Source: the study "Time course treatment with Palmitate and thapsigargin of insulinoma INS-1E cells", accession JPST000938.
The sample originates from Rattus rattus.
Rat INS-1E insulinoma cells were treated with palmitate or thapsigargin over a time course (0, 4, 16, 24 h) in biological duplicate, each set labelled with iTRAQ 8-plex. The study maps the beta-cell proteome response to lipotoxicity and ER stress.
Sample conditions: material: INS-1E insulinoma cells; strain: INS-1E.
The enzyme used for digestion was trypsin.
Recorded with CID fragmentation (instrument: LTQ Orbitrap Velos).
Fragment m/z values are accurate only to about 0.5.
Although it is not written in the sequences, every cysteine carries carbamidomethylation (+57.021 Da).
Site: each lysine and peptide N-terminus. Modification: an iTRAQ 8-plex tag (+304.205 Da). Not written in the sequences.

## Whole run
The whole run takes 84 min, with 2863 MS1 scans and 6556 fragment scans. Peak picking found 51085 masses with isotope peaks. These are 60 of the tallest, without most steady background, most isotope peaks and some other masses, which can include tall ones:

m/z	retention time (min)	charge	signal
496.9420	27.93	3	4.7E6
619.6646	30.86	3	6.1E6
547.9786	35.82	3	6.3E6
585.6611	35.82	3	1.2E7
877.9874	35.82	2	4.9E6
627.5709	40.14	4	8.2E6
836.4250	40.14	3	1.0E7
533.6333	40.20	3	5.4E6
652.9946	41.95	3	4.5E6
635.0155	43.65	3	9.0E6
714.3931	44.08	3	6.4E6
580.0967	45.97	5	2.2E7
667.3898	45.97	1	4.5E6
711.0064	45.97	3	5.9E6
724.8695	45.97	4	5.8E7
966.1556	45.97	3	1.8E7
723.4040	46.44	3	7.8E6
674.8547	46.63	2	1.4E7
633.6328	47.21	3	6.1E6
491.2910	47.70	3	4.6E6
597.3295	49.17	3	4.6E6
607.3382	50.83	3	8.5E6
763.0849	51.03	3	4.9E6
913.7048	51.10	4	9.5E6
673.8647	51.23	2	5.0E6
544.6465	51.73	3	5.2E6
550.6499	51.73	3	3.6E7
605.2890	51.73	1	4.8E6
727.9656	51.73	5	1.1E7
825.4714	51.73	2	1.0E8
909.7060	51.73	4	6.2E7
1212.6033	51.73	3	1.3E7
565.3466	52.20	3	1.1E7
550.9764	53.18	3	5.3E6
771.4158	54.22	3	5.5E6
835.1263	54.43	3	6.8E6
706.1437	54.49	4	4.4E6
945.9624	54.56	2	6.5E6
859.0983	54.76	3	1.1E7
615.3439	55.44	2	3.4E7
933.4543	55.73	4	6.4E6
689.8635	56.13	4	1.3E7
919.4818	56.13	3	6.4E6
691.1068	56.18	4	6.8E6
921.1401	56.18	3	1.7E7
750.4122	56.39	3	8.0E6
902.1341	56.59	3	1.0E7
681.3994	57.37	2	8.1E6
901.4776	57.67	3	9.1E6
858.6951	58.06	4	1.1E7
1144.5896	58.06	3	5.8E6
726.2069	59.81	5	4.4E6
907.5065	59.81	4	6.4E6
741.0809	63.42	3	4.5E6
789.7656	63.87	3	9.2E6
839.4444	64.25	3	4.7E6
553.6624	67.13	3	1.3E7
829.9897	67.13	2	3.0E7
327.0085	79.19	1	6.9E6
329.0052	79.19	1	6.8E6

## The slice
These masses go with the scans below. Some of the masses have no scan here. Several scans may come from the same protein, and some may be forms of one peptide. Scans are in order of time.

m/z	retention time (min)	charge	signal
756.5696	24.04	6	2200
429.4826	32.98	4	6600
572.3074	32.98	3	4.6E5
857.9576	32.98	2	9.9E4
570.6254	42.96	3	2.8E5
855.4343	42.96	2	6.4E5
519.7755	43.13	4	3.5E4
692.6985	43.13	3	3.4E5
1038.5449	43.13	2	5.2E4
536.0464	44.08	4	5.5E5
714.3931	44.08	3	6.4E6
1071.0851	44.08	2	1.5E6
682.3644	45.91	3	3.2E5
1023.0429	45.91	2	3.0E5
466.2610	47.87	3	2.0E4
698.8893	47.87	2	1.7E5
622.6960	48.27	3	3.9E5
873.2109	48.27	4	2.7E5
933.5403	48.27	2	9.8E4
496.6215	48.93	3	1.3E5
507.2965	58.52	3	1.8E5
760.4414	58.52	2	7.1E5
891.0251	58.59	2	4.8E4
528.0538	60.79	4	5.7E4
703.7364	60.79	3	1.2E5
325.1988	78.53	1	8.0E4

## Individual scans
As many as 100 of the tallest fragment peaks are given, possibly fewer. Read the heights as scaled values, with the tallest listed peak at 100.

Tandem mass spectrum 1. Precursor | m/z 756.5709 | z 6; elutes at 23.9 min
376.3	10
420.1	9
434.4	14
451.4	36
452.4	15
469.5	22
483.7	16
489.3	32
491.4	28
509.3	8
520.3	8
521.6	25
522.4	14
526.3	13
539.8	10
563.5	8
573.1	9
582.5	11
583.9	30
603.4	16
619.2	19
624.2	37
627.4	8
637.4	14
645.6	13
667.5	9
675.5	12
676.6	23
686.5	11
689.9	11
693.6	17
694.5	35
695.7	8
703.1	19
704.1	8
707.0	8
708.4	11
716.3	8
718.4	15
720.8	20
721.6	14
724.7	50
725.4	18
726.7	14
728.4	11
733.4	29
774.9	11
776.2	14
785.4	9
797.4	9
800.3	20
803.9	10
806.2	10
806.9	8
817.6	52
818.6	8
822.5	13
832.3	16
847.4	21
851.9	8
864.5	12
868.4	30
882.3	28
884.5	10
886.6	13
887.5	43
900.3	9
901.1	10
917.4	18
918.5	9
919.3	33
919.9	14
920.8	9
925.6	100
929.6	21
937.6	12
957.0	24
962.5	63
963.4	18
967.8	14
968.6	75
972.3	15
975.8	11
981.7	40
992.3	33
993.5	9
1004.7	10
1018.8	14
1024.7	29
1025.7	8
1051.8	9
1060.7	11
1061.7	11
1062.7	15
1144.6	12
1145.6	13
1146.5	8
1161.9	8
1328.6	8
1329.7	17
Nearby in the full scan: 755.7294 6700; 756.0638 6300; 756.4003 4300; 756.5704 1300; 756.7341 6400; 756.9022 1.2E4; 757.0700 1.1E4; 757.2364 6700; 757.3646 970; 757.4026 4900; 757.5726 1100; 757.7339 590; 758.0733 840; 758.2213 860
Matched peaks: -
Leading candidate: none found

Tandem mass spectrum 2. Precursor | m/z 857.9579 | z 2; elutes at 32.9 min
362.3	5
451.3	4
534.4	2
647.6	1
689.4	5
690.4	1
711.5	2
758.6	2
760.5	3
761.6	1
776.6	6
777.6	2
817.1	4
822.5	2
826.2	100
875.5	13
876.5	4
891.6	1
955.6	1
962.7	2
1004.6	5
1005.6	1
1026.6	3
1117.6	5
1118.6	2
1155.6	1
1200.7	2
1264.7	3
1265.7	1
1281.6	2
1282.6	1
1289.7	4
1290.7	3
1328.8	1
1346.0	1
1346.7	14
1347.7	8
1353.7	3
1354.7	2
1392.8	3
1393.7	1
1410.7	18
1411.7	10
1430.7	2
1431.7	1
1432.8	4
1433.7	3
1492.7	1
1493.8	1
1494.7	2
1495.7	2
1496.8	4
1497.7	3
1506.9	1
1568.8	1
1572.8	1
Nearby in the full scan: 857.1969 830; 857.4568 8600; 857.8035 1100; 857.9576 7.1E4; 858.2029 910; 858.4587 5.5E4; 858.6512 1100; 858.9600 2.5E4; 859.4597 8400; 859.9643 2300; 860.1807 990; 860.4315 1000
Matched peaks:
b1: 362.3
y1: 451.3
b4: 689.4
b4 M+1: 690.4
y3: 711.5
b5: 760.5
b5 M+1: 761.6
b6: 875.5
b6 M+1: 876.5
b7: 1004.6
b7 M+1: 1005.6
y6: 1026.6
b8: 1117.6
b8 M+1: 1118.6
b9: 1264.7
b9 M+1: 1265.7
y9: 1353.7
y9 M+1: 1354.7
Leading candidate: GPTEADELM(ox)K (very likely, 90%)

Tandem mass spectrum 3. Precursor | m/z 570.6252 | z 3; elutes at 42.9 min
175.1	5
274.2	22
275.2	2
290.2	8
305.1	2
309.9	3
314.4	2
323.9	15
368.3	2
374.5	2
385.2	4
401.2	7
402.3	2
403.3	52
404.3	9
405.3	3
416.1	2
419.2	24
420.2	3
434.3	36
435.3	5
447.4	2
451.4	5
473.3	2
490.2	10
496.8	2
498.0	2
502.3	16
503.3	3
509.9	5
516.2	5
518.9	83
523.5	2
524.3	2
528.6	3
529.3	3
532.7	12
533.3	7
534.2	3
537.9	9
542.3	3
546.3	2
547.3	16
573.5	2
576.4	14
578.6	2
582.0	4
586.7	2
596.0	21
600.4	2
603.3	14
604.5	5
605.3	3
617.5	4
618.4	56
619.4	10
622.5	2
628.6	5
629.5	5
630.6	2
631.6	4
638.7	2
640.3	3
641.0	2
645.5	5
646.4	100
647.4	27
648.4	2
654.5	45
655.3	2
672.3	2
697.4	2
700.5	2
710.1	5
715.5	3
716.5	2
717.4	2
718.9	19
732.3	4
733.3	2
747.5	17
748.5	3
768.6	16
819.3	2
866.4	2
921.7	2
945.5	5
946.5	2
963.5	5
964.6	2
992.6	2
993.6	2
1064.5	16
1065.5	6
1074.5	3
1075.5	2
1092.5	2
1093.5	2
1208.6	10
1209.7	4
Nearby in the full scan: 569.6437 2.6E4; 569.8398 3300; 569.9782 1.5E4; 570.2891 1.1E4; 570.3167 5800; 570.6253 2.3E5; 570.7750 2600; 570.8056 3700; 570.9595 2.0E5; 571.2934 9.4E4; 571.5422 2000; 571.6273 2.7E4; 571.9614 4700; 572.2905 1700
Matched peaks:
y1: 175.1
y2: 274.2
y6²⁺: 323.9
y3-H2O: 385.2
y3: 403.3
y3 M+1: 404.3
b1: 434.3
b1 M+1: 435.3
b6²⁺: 451.4
y4: 502.3
y4 M+1: 503.3
b7²⁺: 532.7
y10-H2O²⁺: 537.9
y5-NH3: 542.3
b2: 547.3
b8²⁺: 576.4
b9-H2O²⁺: 596.0
b3-H2O: 600.4
b3: 618.4
b3 M+1: 619.4
y6: 646.4
y6 M+1: 647.4
b10²⁺: 654.5
b11²⁺: 718.9
b4: 747.5
b4 M+1: 748.5
b12²⁺: 768.6
y9-H2O: 945.5
y9: 963.5
y9 M+1: 964.6
b7: 1064.5
b7 M+1: 1065.5
y10-H2O: 1074.5
y10-H2O M+1: 1075.5
y10: 1092.5
y10 M+1: 1093.5
b9: 1208.6
b9 M+1: 1209.7
Leading candidate: ELAED(-h2o)GYSGVEVR (very likely, 90%)

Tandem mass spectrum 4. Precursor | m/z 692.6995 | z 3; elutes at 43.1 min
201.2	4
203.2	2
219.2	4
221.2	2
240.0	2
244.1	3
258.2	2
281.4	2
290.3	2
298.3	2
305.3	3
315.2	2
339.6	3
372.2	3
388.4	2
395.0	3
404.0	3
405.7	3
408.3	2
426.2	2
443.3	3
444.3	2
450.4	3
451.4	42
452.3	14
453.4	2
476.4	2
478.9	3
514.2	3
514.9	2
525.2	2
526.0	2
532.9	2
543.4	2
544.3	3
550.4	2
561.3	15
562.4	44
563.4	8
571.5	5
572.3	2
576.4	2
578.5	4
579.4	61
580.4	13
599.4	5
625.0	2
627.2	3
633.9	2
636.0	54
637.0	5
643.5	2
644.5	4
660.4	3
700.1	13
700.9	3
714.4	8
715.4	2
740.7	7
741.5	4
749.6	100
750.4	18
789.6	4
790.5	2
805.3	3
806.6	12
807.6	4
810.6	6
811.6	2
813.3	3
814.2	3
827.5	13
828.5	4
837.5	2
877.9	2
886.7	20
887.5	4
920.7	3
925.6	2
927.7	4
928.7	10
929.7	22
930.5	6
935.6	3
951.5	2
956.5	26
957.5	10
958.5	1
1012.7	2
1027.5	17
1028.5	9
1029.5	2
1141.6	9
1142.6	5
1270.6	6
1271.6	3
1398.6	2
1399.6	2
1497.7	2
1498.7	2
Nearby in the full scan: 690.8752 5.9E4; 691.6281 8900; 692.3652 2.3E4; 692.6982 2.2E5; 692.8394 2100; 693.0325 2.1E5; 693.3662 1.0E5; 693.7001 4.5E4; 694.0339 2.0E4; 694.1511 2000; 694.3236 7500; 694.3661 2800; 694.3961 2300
Matched peaks:
y2²⁺: 290.3
y4²⁺: 404.0
y1: 451.4
y7²⁺ or y2-H2O: 561.3
b7-H2O²⁺ or y2-NH3: 562.4
y2: 579.4
y2 M+1: 580.4
b2: 599.4
b8²⁺: 636.0
y3-H2O: 660.4
b9²⁺: 700.1
b3: 714.4
b3 M+1: 715.4
b10²⁺: 749.6
y4-NH3: 789.6
y4-NH3 M+1: 790.5
y4: 806.6
y4 M+1: 807.6
b4: 827.5
b4 M+1: 828.5
y5: 935.6
b5: 956.5
b5 M+1: 957.5
b6: 1027.5
b6 M+1: 1028.5
b7: 1141.6
b7 M+1: 1142.6
b8: 1270.6
b8 M+1: 1271.6
b9: 1398.6
b9 M+1: 1399.6
b10: 1497.7
b10 M+1: 1498.7
Leading candidate: M(ox)FDLEANEQVQK (near certain, 99%)

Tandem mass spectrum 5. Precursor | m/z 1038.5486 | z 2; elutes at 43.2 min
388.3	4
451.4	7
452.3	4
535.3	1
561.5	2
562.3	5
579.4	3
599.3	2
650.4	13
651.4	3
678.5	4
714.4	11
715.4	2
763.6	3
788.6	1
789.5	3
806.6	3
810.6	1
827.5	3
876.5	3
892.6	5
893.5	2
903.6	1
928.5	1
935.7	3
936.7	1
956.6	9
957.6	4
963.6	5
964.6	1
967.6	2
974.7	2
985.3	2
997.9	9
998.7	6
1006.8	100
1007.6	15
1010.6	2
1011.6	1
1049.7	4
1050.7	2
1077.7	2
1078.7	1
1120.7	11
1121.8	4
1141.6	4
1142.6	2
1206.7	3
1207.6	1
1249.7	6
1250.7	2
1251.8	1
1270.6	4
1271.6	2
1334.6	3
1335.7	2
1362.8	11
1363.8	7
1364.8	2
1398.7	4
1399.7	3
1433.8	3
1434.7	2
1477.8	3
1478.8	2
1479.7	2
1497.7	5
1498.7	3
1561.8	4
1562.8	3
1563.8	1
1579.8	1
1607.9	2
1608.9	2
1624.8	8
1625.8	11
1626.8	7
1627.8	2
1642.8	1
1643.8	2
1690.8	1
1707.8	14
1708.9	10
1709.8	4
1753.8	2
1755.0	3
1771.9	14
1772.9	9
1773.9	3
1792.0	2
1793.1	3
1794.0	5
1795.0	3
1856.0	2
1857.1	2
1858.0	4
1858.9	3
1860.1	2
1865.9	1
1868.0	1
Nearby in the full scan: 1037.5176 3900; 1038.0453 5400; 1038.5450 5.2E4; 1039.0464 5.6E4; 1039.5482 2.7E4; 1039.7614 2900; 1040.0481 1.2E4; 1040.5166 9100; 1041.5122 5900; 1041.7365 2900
The same neutral mass as scan 4, at another charge and at about the same time. Recurring here: that scan's b7, b8, b9, b10, y1, y2, y4 and y5.
Matched peaks:
y1: 451.4
b1: 452.3
y2-NH3: 562.3
y2: 579.4
b2: 599.3
y3: 678.5
b3: 714.4
b3 M+1: 715.4
y4-NH3: 789.5
y4: 806.6
b4: 827.5
y5: 935.7
y5 M+1: 936.7
b5: 956.6
b5 M+1: 957.6
y6: 1049.7
y6 M+1: 1050.7
y7: 1120.7
y7 M+1: 1121.8
b7: 1141.6
b7 M+1: 1142.6
y8: 1249.7
y8 M+1: 1250.7
b8: 1270.6
b8 M+1: 1271.6
y9: 1362.8
y9 M+1: 1363.8
b9: 1398.7
b9 M+1: 1399.7
y10: 1477.8
y10 M+1: 1478.8
b10: 1497.7
b10 M+1: 1498.7
y11: 1624.8
b11: 1625.8
b11 M+1: 1626.8
Leading candidate: M(ox)FDLEANEQVQK (near certain, 99%)

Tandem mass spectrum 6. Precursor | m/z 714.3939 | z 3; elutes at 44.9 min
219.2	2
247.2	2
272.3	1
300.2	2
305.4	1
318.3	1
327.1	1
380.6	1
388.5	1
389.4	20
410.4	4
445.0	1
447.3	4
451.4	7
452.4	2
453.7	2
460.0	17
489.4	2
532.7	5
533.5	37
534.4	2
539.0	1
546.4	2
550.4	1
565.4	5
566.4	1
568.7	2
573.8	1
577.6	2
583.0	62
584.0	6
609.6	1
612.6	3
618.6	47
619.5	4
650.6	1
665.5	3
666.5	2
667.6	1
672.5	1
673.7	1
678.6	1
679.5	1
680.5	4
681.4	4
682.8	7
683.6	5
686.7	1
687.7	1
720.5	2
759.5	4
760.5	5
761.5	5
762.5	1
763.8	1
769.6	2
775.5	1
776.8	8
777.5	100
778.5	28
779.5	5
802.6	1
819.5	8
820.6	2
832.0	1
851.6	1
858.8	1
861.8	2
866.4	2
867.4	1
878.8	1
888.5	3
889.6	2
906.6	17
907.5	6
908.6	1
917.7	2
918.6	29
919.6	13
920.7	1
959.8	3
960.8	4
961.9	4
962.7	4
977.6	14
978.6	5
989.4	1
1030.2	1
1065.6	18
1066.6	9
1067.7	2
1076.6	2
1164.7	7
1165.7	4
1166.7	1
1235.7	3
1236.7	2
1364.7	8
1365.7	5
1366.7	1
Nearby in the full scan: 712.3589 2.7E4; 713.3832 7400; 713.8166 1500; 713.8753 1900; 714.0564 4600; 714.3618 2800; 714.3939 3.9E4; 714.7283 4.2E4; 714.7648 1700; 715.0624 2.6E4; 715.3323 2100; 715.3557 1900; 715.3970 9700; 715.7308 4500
Matched peaks:
y4²⁺: 389.4
y1: 451.4
y1 M+1: 452.4
b6²⁺: 460.0
y6²⁺: 489.4
b7²⁺: 533.5
y2: 565.4
y2 M+1: 566.4
b8²⁺: 583.0
y8²⁺: 612.6
b9²⁺: 618.6
y3: 680.5
b4: 720.5
y4-H2O: 759.5
y4-NH3: 760.5
y4: 777.5
y4 M+1: 778.5
b5: 819.5
b5 M+1: 820.6
y5-H2O: 888.5
y5-H2O M+1: 889.6
y5: 906.6
y5 M+1: 907.5
b6: 918.6
b6 M+1: 919.6
y6: 977.6
y6 M+1: 978.6
b7: 1065.6
b7 M+1: 1066.6
y7: 1076.6
b8: 1164.7
b8 M+1: 1165.7
b9: 1235.7
b9 M+1: 1236.7
b10: 1364.7
b10 M+1: 1365.7
Leading candidate: TGQEVVFVAEPDNK (near certain, 99%)

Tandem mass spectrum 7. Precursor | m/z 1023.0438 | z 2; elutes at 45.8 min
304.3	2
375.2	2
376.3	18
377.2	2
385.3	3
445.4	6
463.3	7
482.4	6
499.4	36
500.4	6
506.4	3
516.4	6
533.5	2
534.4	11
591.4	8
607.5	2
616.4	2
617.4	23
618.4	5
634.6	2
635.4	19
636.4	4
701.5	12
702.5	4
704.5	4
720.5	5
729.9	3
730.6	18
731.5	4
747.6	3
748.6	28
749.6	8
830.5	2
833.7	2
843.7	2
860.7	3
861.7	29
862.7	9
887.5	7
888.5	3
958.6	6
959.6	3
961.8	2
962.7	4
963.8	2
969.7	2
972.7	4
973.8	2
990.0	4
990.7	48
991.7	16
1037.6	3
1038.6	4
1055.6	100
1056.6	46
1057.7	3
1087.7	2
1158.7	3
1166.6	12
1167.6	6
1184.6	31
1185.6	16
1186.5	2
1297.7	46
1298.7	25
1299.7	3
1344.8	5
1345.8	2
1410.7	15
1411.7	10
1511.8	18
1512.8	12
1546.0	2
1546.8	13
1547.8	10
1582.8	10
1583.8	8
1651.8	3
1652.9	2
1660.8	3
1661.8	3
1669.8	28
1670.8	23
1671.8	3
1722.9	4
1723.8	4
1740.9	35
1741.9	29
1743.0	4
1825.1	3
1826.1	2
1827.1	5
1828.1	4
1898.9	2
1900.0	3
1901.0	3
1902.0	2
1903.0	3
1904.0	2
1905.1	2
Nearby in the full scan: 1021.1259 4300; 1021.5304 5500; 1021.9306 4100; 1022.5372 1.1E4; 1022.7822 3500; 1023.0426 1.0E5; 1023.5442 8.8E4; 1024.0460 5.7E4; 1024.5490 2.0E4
Matched peaks:
b1: 376.3
b1 M+1: 377.2
y3: 385.3
b2-H2O: 445.4
b2: 463.3
y4-NH3: 482.4
y4: 499.4
y4 M+1: 500.4
a3: 506.4
b3-H2O: 516.4
b3: 534.4
a4: 607.5
b4-H2O: 617.4
b4: 635.4
b4 M+1: 636.4
y6: 701.5
y6 M+1: 702.5
a5: 720.5
b5-H2O: 730.6
b5: 748.6
b5 M+1: 749.6
y7: 830.5
a6: 833.7
b6: 861.7
b6 M+1: 862.7
y8: 887.5
y8 M+1: 888.5
y9: 958.6
y9 M+1: 959.6
a7: 962.7
b7-H2O: 972.7
b7-H2O M+1: 973.8
b7: 990.7
b7 M+1: 991.7
y10-H2O: 1037.6
y10-NH3: 1038.6
y10: 1055.6
y10 M+1: 1056.6
b8: 1087.7
b9: 1158.7
y11-H2O: 1166.6
y11: 1184.6
y11 M+1: 1185.6
y12: 1297.7
y12 M+1: 1298.7
b11: 1344.8
b11 M+1: 1345.8
y13: 1410.7
y13 M+1: 1411.7
y14: 1511.8
y14 M+1: 1512.8
b13: 1546.8
b13 M+1: 1547.8
y15: 1582.8
y15 M+1: 1583.8
b14: 1660.8
b14 M+1: 1661.8
y16: 1669.8
y16 M+1: 1670.8
b15-NH3: 1740.9
b15-NH3 M+1: 1741.9
Leading candidate: ASATIIEPAGESDNPLR (near certain, 99%)

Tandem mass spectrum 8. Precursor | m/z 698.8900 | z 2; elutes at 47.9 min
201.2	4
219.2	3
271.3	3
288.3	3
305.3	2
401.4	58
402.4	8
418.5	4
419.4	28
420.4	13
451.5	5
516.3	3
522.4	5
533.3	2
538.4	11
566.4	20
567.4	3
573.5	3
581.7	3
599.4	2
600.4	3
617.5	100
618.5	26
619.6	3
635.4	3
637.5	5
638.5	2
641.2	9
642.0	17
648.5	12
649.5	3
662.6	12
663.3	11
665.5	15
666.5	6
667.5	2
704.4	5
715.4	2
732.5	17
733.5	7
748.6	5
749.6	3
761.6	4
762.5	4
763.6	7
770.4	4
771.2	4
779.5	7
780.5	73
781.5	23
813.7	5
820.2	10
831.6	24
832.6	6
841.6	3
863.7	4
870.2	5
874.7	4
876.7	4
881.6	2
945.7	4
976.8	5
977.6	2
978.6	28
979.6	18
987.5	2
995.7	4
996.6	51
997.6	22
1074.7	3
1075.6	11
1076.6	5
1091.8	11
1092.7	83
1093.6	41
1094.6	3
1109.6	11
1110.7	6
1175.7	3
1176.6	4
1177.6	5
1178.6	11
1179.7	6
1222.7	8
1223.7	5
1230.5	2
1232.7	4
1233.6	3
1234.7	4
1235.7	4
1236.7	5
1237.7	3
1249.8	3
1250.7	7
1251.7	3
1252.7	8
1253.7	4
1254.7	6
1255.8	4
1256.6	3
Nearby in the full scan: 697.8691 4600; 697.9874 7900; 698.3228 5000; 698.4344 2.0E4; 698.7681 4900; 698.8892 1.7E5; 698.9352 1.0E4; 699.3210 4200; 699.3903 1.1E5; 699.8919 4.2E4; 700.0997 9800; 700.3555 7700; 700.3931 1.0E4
Matched peaks:
y2-NH3: 271.3
y2: 288.3
y3: 401.4
y3 M+1: 402.4
b1: 419.4
y4: 516.3
a2: 538.4
b2: 566.4
b2 M+1: 567.4
y5-H2O: 599.4
y5-NH3: 600.4
y5: 617.5
y5 M+1: 618.5
a3: 637.5
b3-NH3: 648.5
b3-NH3 M+1: 649.5
b3: 665.5
b3 M+1: 666.5
y6-NH3: 715.4
y6: 732.5
y6 M+1: 733.5
b4: 780.5
b4 M+1: 781.5
y7: 831.6
y7 M+1: 832.6
b5: 881.6
y8: 978.6
y8 M+1: 979.6
b6: 996.6
b6 M+1: 997.6
b7-H2O: 1091.8
b7-NH3: 1092.7
b7-NH3 M+1: 1093.6
b7: 1109.6
b7 M+1: 1110.7
b8: 1222.7
b8 M+1: 1223.7
Leading candidate: NFVDTDIIR (near certain, 99%)

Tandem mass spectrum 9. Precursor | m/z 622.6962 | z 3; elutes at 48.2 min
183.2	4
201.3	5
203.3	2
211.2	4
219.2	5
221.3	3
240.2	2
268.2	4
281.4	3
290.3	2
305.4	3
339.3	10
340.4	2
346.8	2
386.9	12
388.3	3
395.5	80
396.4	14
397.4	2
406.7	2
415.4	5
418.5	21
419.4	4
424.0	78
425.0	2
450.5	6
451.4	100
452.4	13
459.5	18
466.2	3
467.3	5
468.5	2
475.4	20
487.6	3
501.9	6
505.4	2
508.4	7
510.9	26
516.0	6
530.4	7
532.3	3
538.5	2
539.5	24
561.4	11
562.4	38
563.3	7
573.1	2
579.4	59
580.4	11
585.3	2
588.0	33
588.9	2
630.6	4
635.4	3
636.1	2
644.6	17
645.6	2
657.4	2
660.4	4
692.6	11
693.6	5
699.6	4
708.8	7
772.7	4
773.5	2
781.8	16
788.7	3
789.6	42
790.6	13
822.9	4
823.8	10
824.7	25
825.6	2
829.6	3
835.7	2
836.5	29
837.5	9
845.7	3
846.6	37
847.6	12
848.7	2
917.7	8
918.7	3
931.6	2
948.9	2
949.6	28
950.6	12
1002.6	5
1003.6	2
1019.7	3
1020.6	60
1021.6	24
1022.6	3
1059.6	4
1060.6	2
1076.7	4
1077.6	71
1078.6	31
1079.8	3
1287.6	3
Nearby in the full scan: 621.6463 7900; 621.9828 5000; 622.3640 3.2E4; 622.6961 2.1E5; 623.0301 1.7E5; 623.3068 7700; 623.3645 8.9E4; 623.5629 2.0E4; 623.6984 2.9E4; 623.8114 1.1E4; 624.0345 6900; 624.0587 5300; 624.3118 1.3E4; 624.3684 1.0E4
Matched peaks:
y4²⁺: 395.5
b1: 418.5
b1 M+1: 419.4
y5²⁺: 424.0
y1: 451.4
y1 M+1: 452.4
y6²⁺: 459.5
b6²⁺: 475.4
b2: 505.4
b7²⁺: 510.9
y7²⁺: 516.0
b8²⁺: 539.5
y2-H2O: 561.4
y2: 579.4
y2 M+1: 580.4
b9²⁺: 588.0
b10²⁺: 644.6
y3: 692.6
y3 M+1: 693.6
y4: 789.6
y4 M+1: 790.6
y5-NH3: 829.6
b5: 836.5
b5 M+1: 837.5
y5: 846.6
y5 M+1: 847.6
y6: 917.7
y6 M+1: 918.7
b6: 949.6
b6 M+1: 950.6
b7-H2O: 1002.6
b7-H2O M+1: 1003.6
b7: 1020.6
b7 M+1: 1021.6
b8-H2O: 1059.6
b8-H2O M+1: 1060.6
b8: 1077.6
b8 M+1: 1078.6
Leading candidate: LSDTDLAGPLQK (near certain, 99%)

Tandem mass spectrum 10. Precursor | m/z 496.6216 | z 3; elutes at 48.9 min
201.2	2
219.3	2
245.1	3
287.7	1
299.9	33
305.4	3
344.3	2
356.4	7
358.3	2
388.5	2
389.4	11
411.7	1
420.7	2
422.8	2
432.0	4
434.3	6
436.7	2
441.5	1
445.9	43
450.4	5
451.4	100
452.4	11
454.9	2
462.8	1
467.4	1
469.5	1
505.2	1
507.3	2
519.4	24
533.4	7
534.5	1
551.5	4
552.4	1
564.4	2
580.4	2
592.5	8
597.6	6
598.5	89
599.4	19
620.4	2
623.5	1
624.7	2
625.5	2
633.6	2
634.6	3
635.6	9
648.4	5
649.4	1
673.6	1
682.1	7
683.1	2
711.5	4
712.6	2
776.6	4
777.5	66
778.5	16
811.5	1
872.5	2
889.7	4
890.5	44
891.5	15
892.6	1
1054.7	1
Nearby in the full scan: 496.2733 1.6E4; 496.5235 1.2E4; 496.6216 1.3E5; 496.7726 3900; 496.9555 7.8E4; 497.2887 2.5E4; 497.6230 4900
Matched peaks:
y2²⁺: 299.9
y3²⁺: 356.4
b4²⁺: 389.4
b5²⁺: 445.9
y1: 451.4
y1 M+1: 452.4
b6²⁺: 519.4
b2: 533.4
b2 M+1: 534.5
y2: 598.5
y2 M+1: 599.4
b3: 648.4
b3 M+1: 649.4
y3: 711.5
y3 M+1: 712.6
b4: 777.5
b4 M+1: 778.5
b5-H2O: 872.5
b5: 890.5
b5 M+1: 891.5
y6: 1054.7
Leading candidate: EVDELFK (toss-up, 50%); EVDEIFK (toss-up, 50%)
The sequence fits with Ile and with Leu.

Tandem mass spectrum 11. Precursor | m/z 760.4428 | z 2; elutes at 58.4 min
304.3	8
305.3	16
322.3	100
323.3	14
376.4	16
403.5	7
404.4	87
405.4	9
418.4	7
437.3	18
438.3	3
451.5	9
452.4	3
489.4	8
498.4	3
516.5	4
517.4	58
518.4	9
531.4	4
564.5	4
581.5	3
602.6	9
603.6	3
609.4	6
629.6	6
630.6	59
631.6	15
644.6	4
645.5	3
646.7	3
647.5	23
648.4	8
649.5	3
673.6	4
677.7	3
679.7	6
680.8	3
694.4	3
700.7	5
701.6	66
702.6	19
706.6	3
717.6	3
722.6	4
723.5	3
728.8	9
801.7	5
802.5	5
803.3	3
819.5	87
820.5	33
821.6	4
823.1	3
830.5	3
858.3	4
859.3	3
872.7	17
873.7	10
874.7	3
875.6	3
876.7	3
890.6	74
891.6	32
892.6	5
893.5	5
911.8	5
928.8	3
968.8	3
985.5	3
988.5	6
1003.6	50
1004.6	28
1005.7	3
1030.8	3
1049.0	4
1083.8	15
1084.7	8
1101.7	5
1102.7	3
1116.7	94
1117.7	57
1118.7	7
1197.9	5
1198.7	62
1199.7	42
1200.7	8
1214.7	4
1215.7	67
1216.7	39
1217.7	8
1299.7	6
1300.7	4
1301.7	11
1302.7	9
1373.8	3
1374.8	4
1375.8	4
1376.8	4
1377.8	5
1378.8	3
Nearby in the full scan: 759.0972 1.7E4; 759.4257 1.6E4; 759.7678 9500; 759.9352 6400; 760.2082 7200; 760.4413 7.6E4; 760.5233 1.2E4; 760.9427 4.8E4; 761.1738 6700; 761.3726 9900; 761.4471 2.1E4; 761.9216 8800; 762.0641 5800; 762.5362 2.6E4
Matched peaks:
y2-H2O: 304.3
y2-NH3 or y5²⁺: 305.3
y2: 322.3
a1: 376.4
b1: 404.4
b1 M+1: 405.4
y3: 437.3
y3 M+1: 438.3
b2: 517.4
b2 M+1: 518.4
a3: 602.6
y5: 609.4
b3: 630.6
b3 M+1: 631.6
a4: 673.6
b4: 701.6
b4 M+1: 702.6
y6: 722.6
y7: 819.5
y7 M+1: 820.5
y8: 890.6
y8 M+1: 891.6
b6: 911.8
b7: 968.8
y9: 1003.6
y9 M+1: 1004.6
b8: 1083.8
b8 M+1: 1084.7
y10: 1116.7
y10 M+1: 1117.7
b9: 1198.7
b9 M+1: 1199.7
Leading candidate: VLLAPLGDDFR (near certain, 99%)

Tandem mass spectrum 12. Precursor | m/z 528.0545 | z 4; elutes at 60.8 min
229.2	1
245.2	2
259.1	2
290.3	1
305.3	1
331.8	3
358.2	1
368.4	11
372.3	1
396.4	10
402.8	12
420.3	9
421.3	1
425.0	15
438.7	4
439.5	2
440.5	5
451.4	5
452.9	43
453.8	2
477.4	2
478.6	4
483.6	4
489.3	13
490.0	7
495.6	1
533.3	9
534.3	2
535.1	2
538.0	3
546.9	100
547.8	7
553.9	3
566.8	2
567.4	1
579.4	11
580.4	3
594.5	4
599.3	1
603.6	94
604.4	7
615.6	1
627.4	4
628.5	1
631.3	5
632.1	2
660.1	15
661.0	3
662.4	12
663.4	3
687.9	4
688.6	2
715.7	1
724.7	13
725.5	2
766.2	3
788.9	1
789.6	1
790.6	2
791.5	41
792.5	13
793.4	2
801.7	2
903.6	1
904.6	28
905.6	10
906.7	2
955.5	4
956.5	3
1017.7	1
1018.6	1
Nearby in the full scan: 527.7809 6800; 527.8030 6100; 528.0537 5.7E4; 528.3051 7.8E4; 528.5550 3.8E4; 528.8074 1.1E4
Matched peaks:
y4²⁺: 368.4
b4²⁺: 396.4
y8³⁺: 402.8
b1: 420.3
b1 M+1: 421.3
y5²⁺: 425.0
y1: 451.4
b5²⁺: 452.9
y6²⁺: 489.3
b2: 533.3
b2 M+1: 534.3
y7-H2O²⁺: 538.0
y7²⁺: 546.9
y3: 579.4
y3 M+1: 580.4
y8-H2O²⁺: 594.5
y8²⁺: 603.6
b8²⁺: 631.3
y9²⁺: 660.1
b3: 662.4
b3 M+1: 663.4
b9²⁺: 687.9
y10²⁺: 724.7
b10²⁺: 766.2
b4: 791.5
b4 M+1: 792.5
b5: 904.6
b5 M+1: 905.6
Leading candidate: DIEEIIDELRAGK (near certain, 99%)

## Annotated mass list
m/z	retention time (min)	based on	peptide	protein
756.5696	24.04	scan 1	no label	-
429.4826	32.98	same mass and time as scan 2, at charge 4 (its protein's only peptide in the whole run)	GPTEADELM(ox)K	G6pdx (rests on one peptide)
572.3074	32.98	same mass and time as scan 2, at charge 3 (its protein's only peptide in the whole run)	GPTEADELM(ox)K	G6pdx (rests on one peptide)
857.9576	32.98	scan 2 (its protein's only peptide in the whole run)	GPTEADELM(ox)K	G6pdx (rests on one peptide)
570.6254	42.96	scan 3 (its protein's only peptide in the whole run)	ELAED(-h2o)GYSGVEVR	Rps3 (rests on one peptide)
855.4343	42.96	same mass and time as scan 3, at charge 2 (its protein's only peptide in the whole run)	ELAED(-h2o)GYSGVEVR	Rps3 (rests on one peptide)
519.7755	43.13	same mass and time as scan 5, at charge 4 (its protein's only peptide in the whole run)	M(ox)FDLEANEQVQK	Dpp6 (rests on one peptide)
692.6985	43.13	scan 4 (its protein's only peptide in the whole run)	M(ox)FDLEANEQVQK	Dpp6 (rests on one peptide)
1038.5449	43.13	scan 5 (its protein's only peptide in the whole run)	M(ox)FDLEANEQVQK	Dpp6 (rests on one peptide)
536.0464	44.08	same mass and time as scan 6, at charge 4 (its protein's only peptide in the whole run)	TGQEVVFVAEPDNK	Rpn2 (rests on one peptide)
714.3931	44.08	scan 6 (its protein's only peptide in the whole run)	TGQEVVFVAEPDNK	Rpn2 (rests on one peptide)
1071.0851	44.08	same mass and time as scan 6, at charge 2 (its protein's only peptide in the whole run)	TGQEVVFVAEPDNK	Rpn2 (rests on one peptide)
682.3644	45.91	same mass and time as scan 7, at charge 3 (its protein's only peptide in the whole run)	ASATIIEPAGESDNPLR	Ints4 (rests on one peptide)
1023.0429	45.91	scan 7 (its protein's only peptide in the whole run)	ASATIIEPAGESDNPLR	Ints4 (rests on one peptide)
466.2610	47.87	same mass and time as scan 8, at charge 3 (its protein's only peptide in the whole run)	NFVDTDIIR	Kntc1 (rests on one peptide)
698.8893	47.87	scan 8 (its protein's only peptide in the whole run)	NFVDTDIIR	Kntc1 (rests on one peptide)
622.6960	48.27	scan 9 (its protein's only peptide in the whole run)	LSDTDLAGPLQK	Ncapd2 (rests on one peptide)
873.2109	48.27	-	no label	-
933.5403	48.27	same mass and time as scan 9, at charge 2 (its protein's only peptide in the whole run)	LSDTDLAGPLQK	Ncapd2 (rests on one peptide)
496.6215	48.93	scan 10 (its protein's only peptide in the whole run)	EVDELFK (I or L uncertain)	Mak (rests on one peptide)
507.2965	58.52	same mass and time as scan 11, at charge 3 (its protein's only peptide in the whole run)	VLLAPLGDDFR	Man2a1 (rests on one peptide)
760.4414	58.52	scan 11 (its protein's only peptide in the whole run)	VLLAPLGDDFR	Man2a1 (rests on one peptide)
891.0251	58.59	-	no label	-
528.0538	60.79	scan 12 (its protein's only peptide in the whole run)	DIEEIIDELRAGK	Ndufv2 (rests on one peptide)
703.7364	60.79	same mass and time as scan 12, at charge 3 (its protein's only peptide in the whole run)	DIEEIIDELRAGK	Ndufv2 (rests on one peptide)
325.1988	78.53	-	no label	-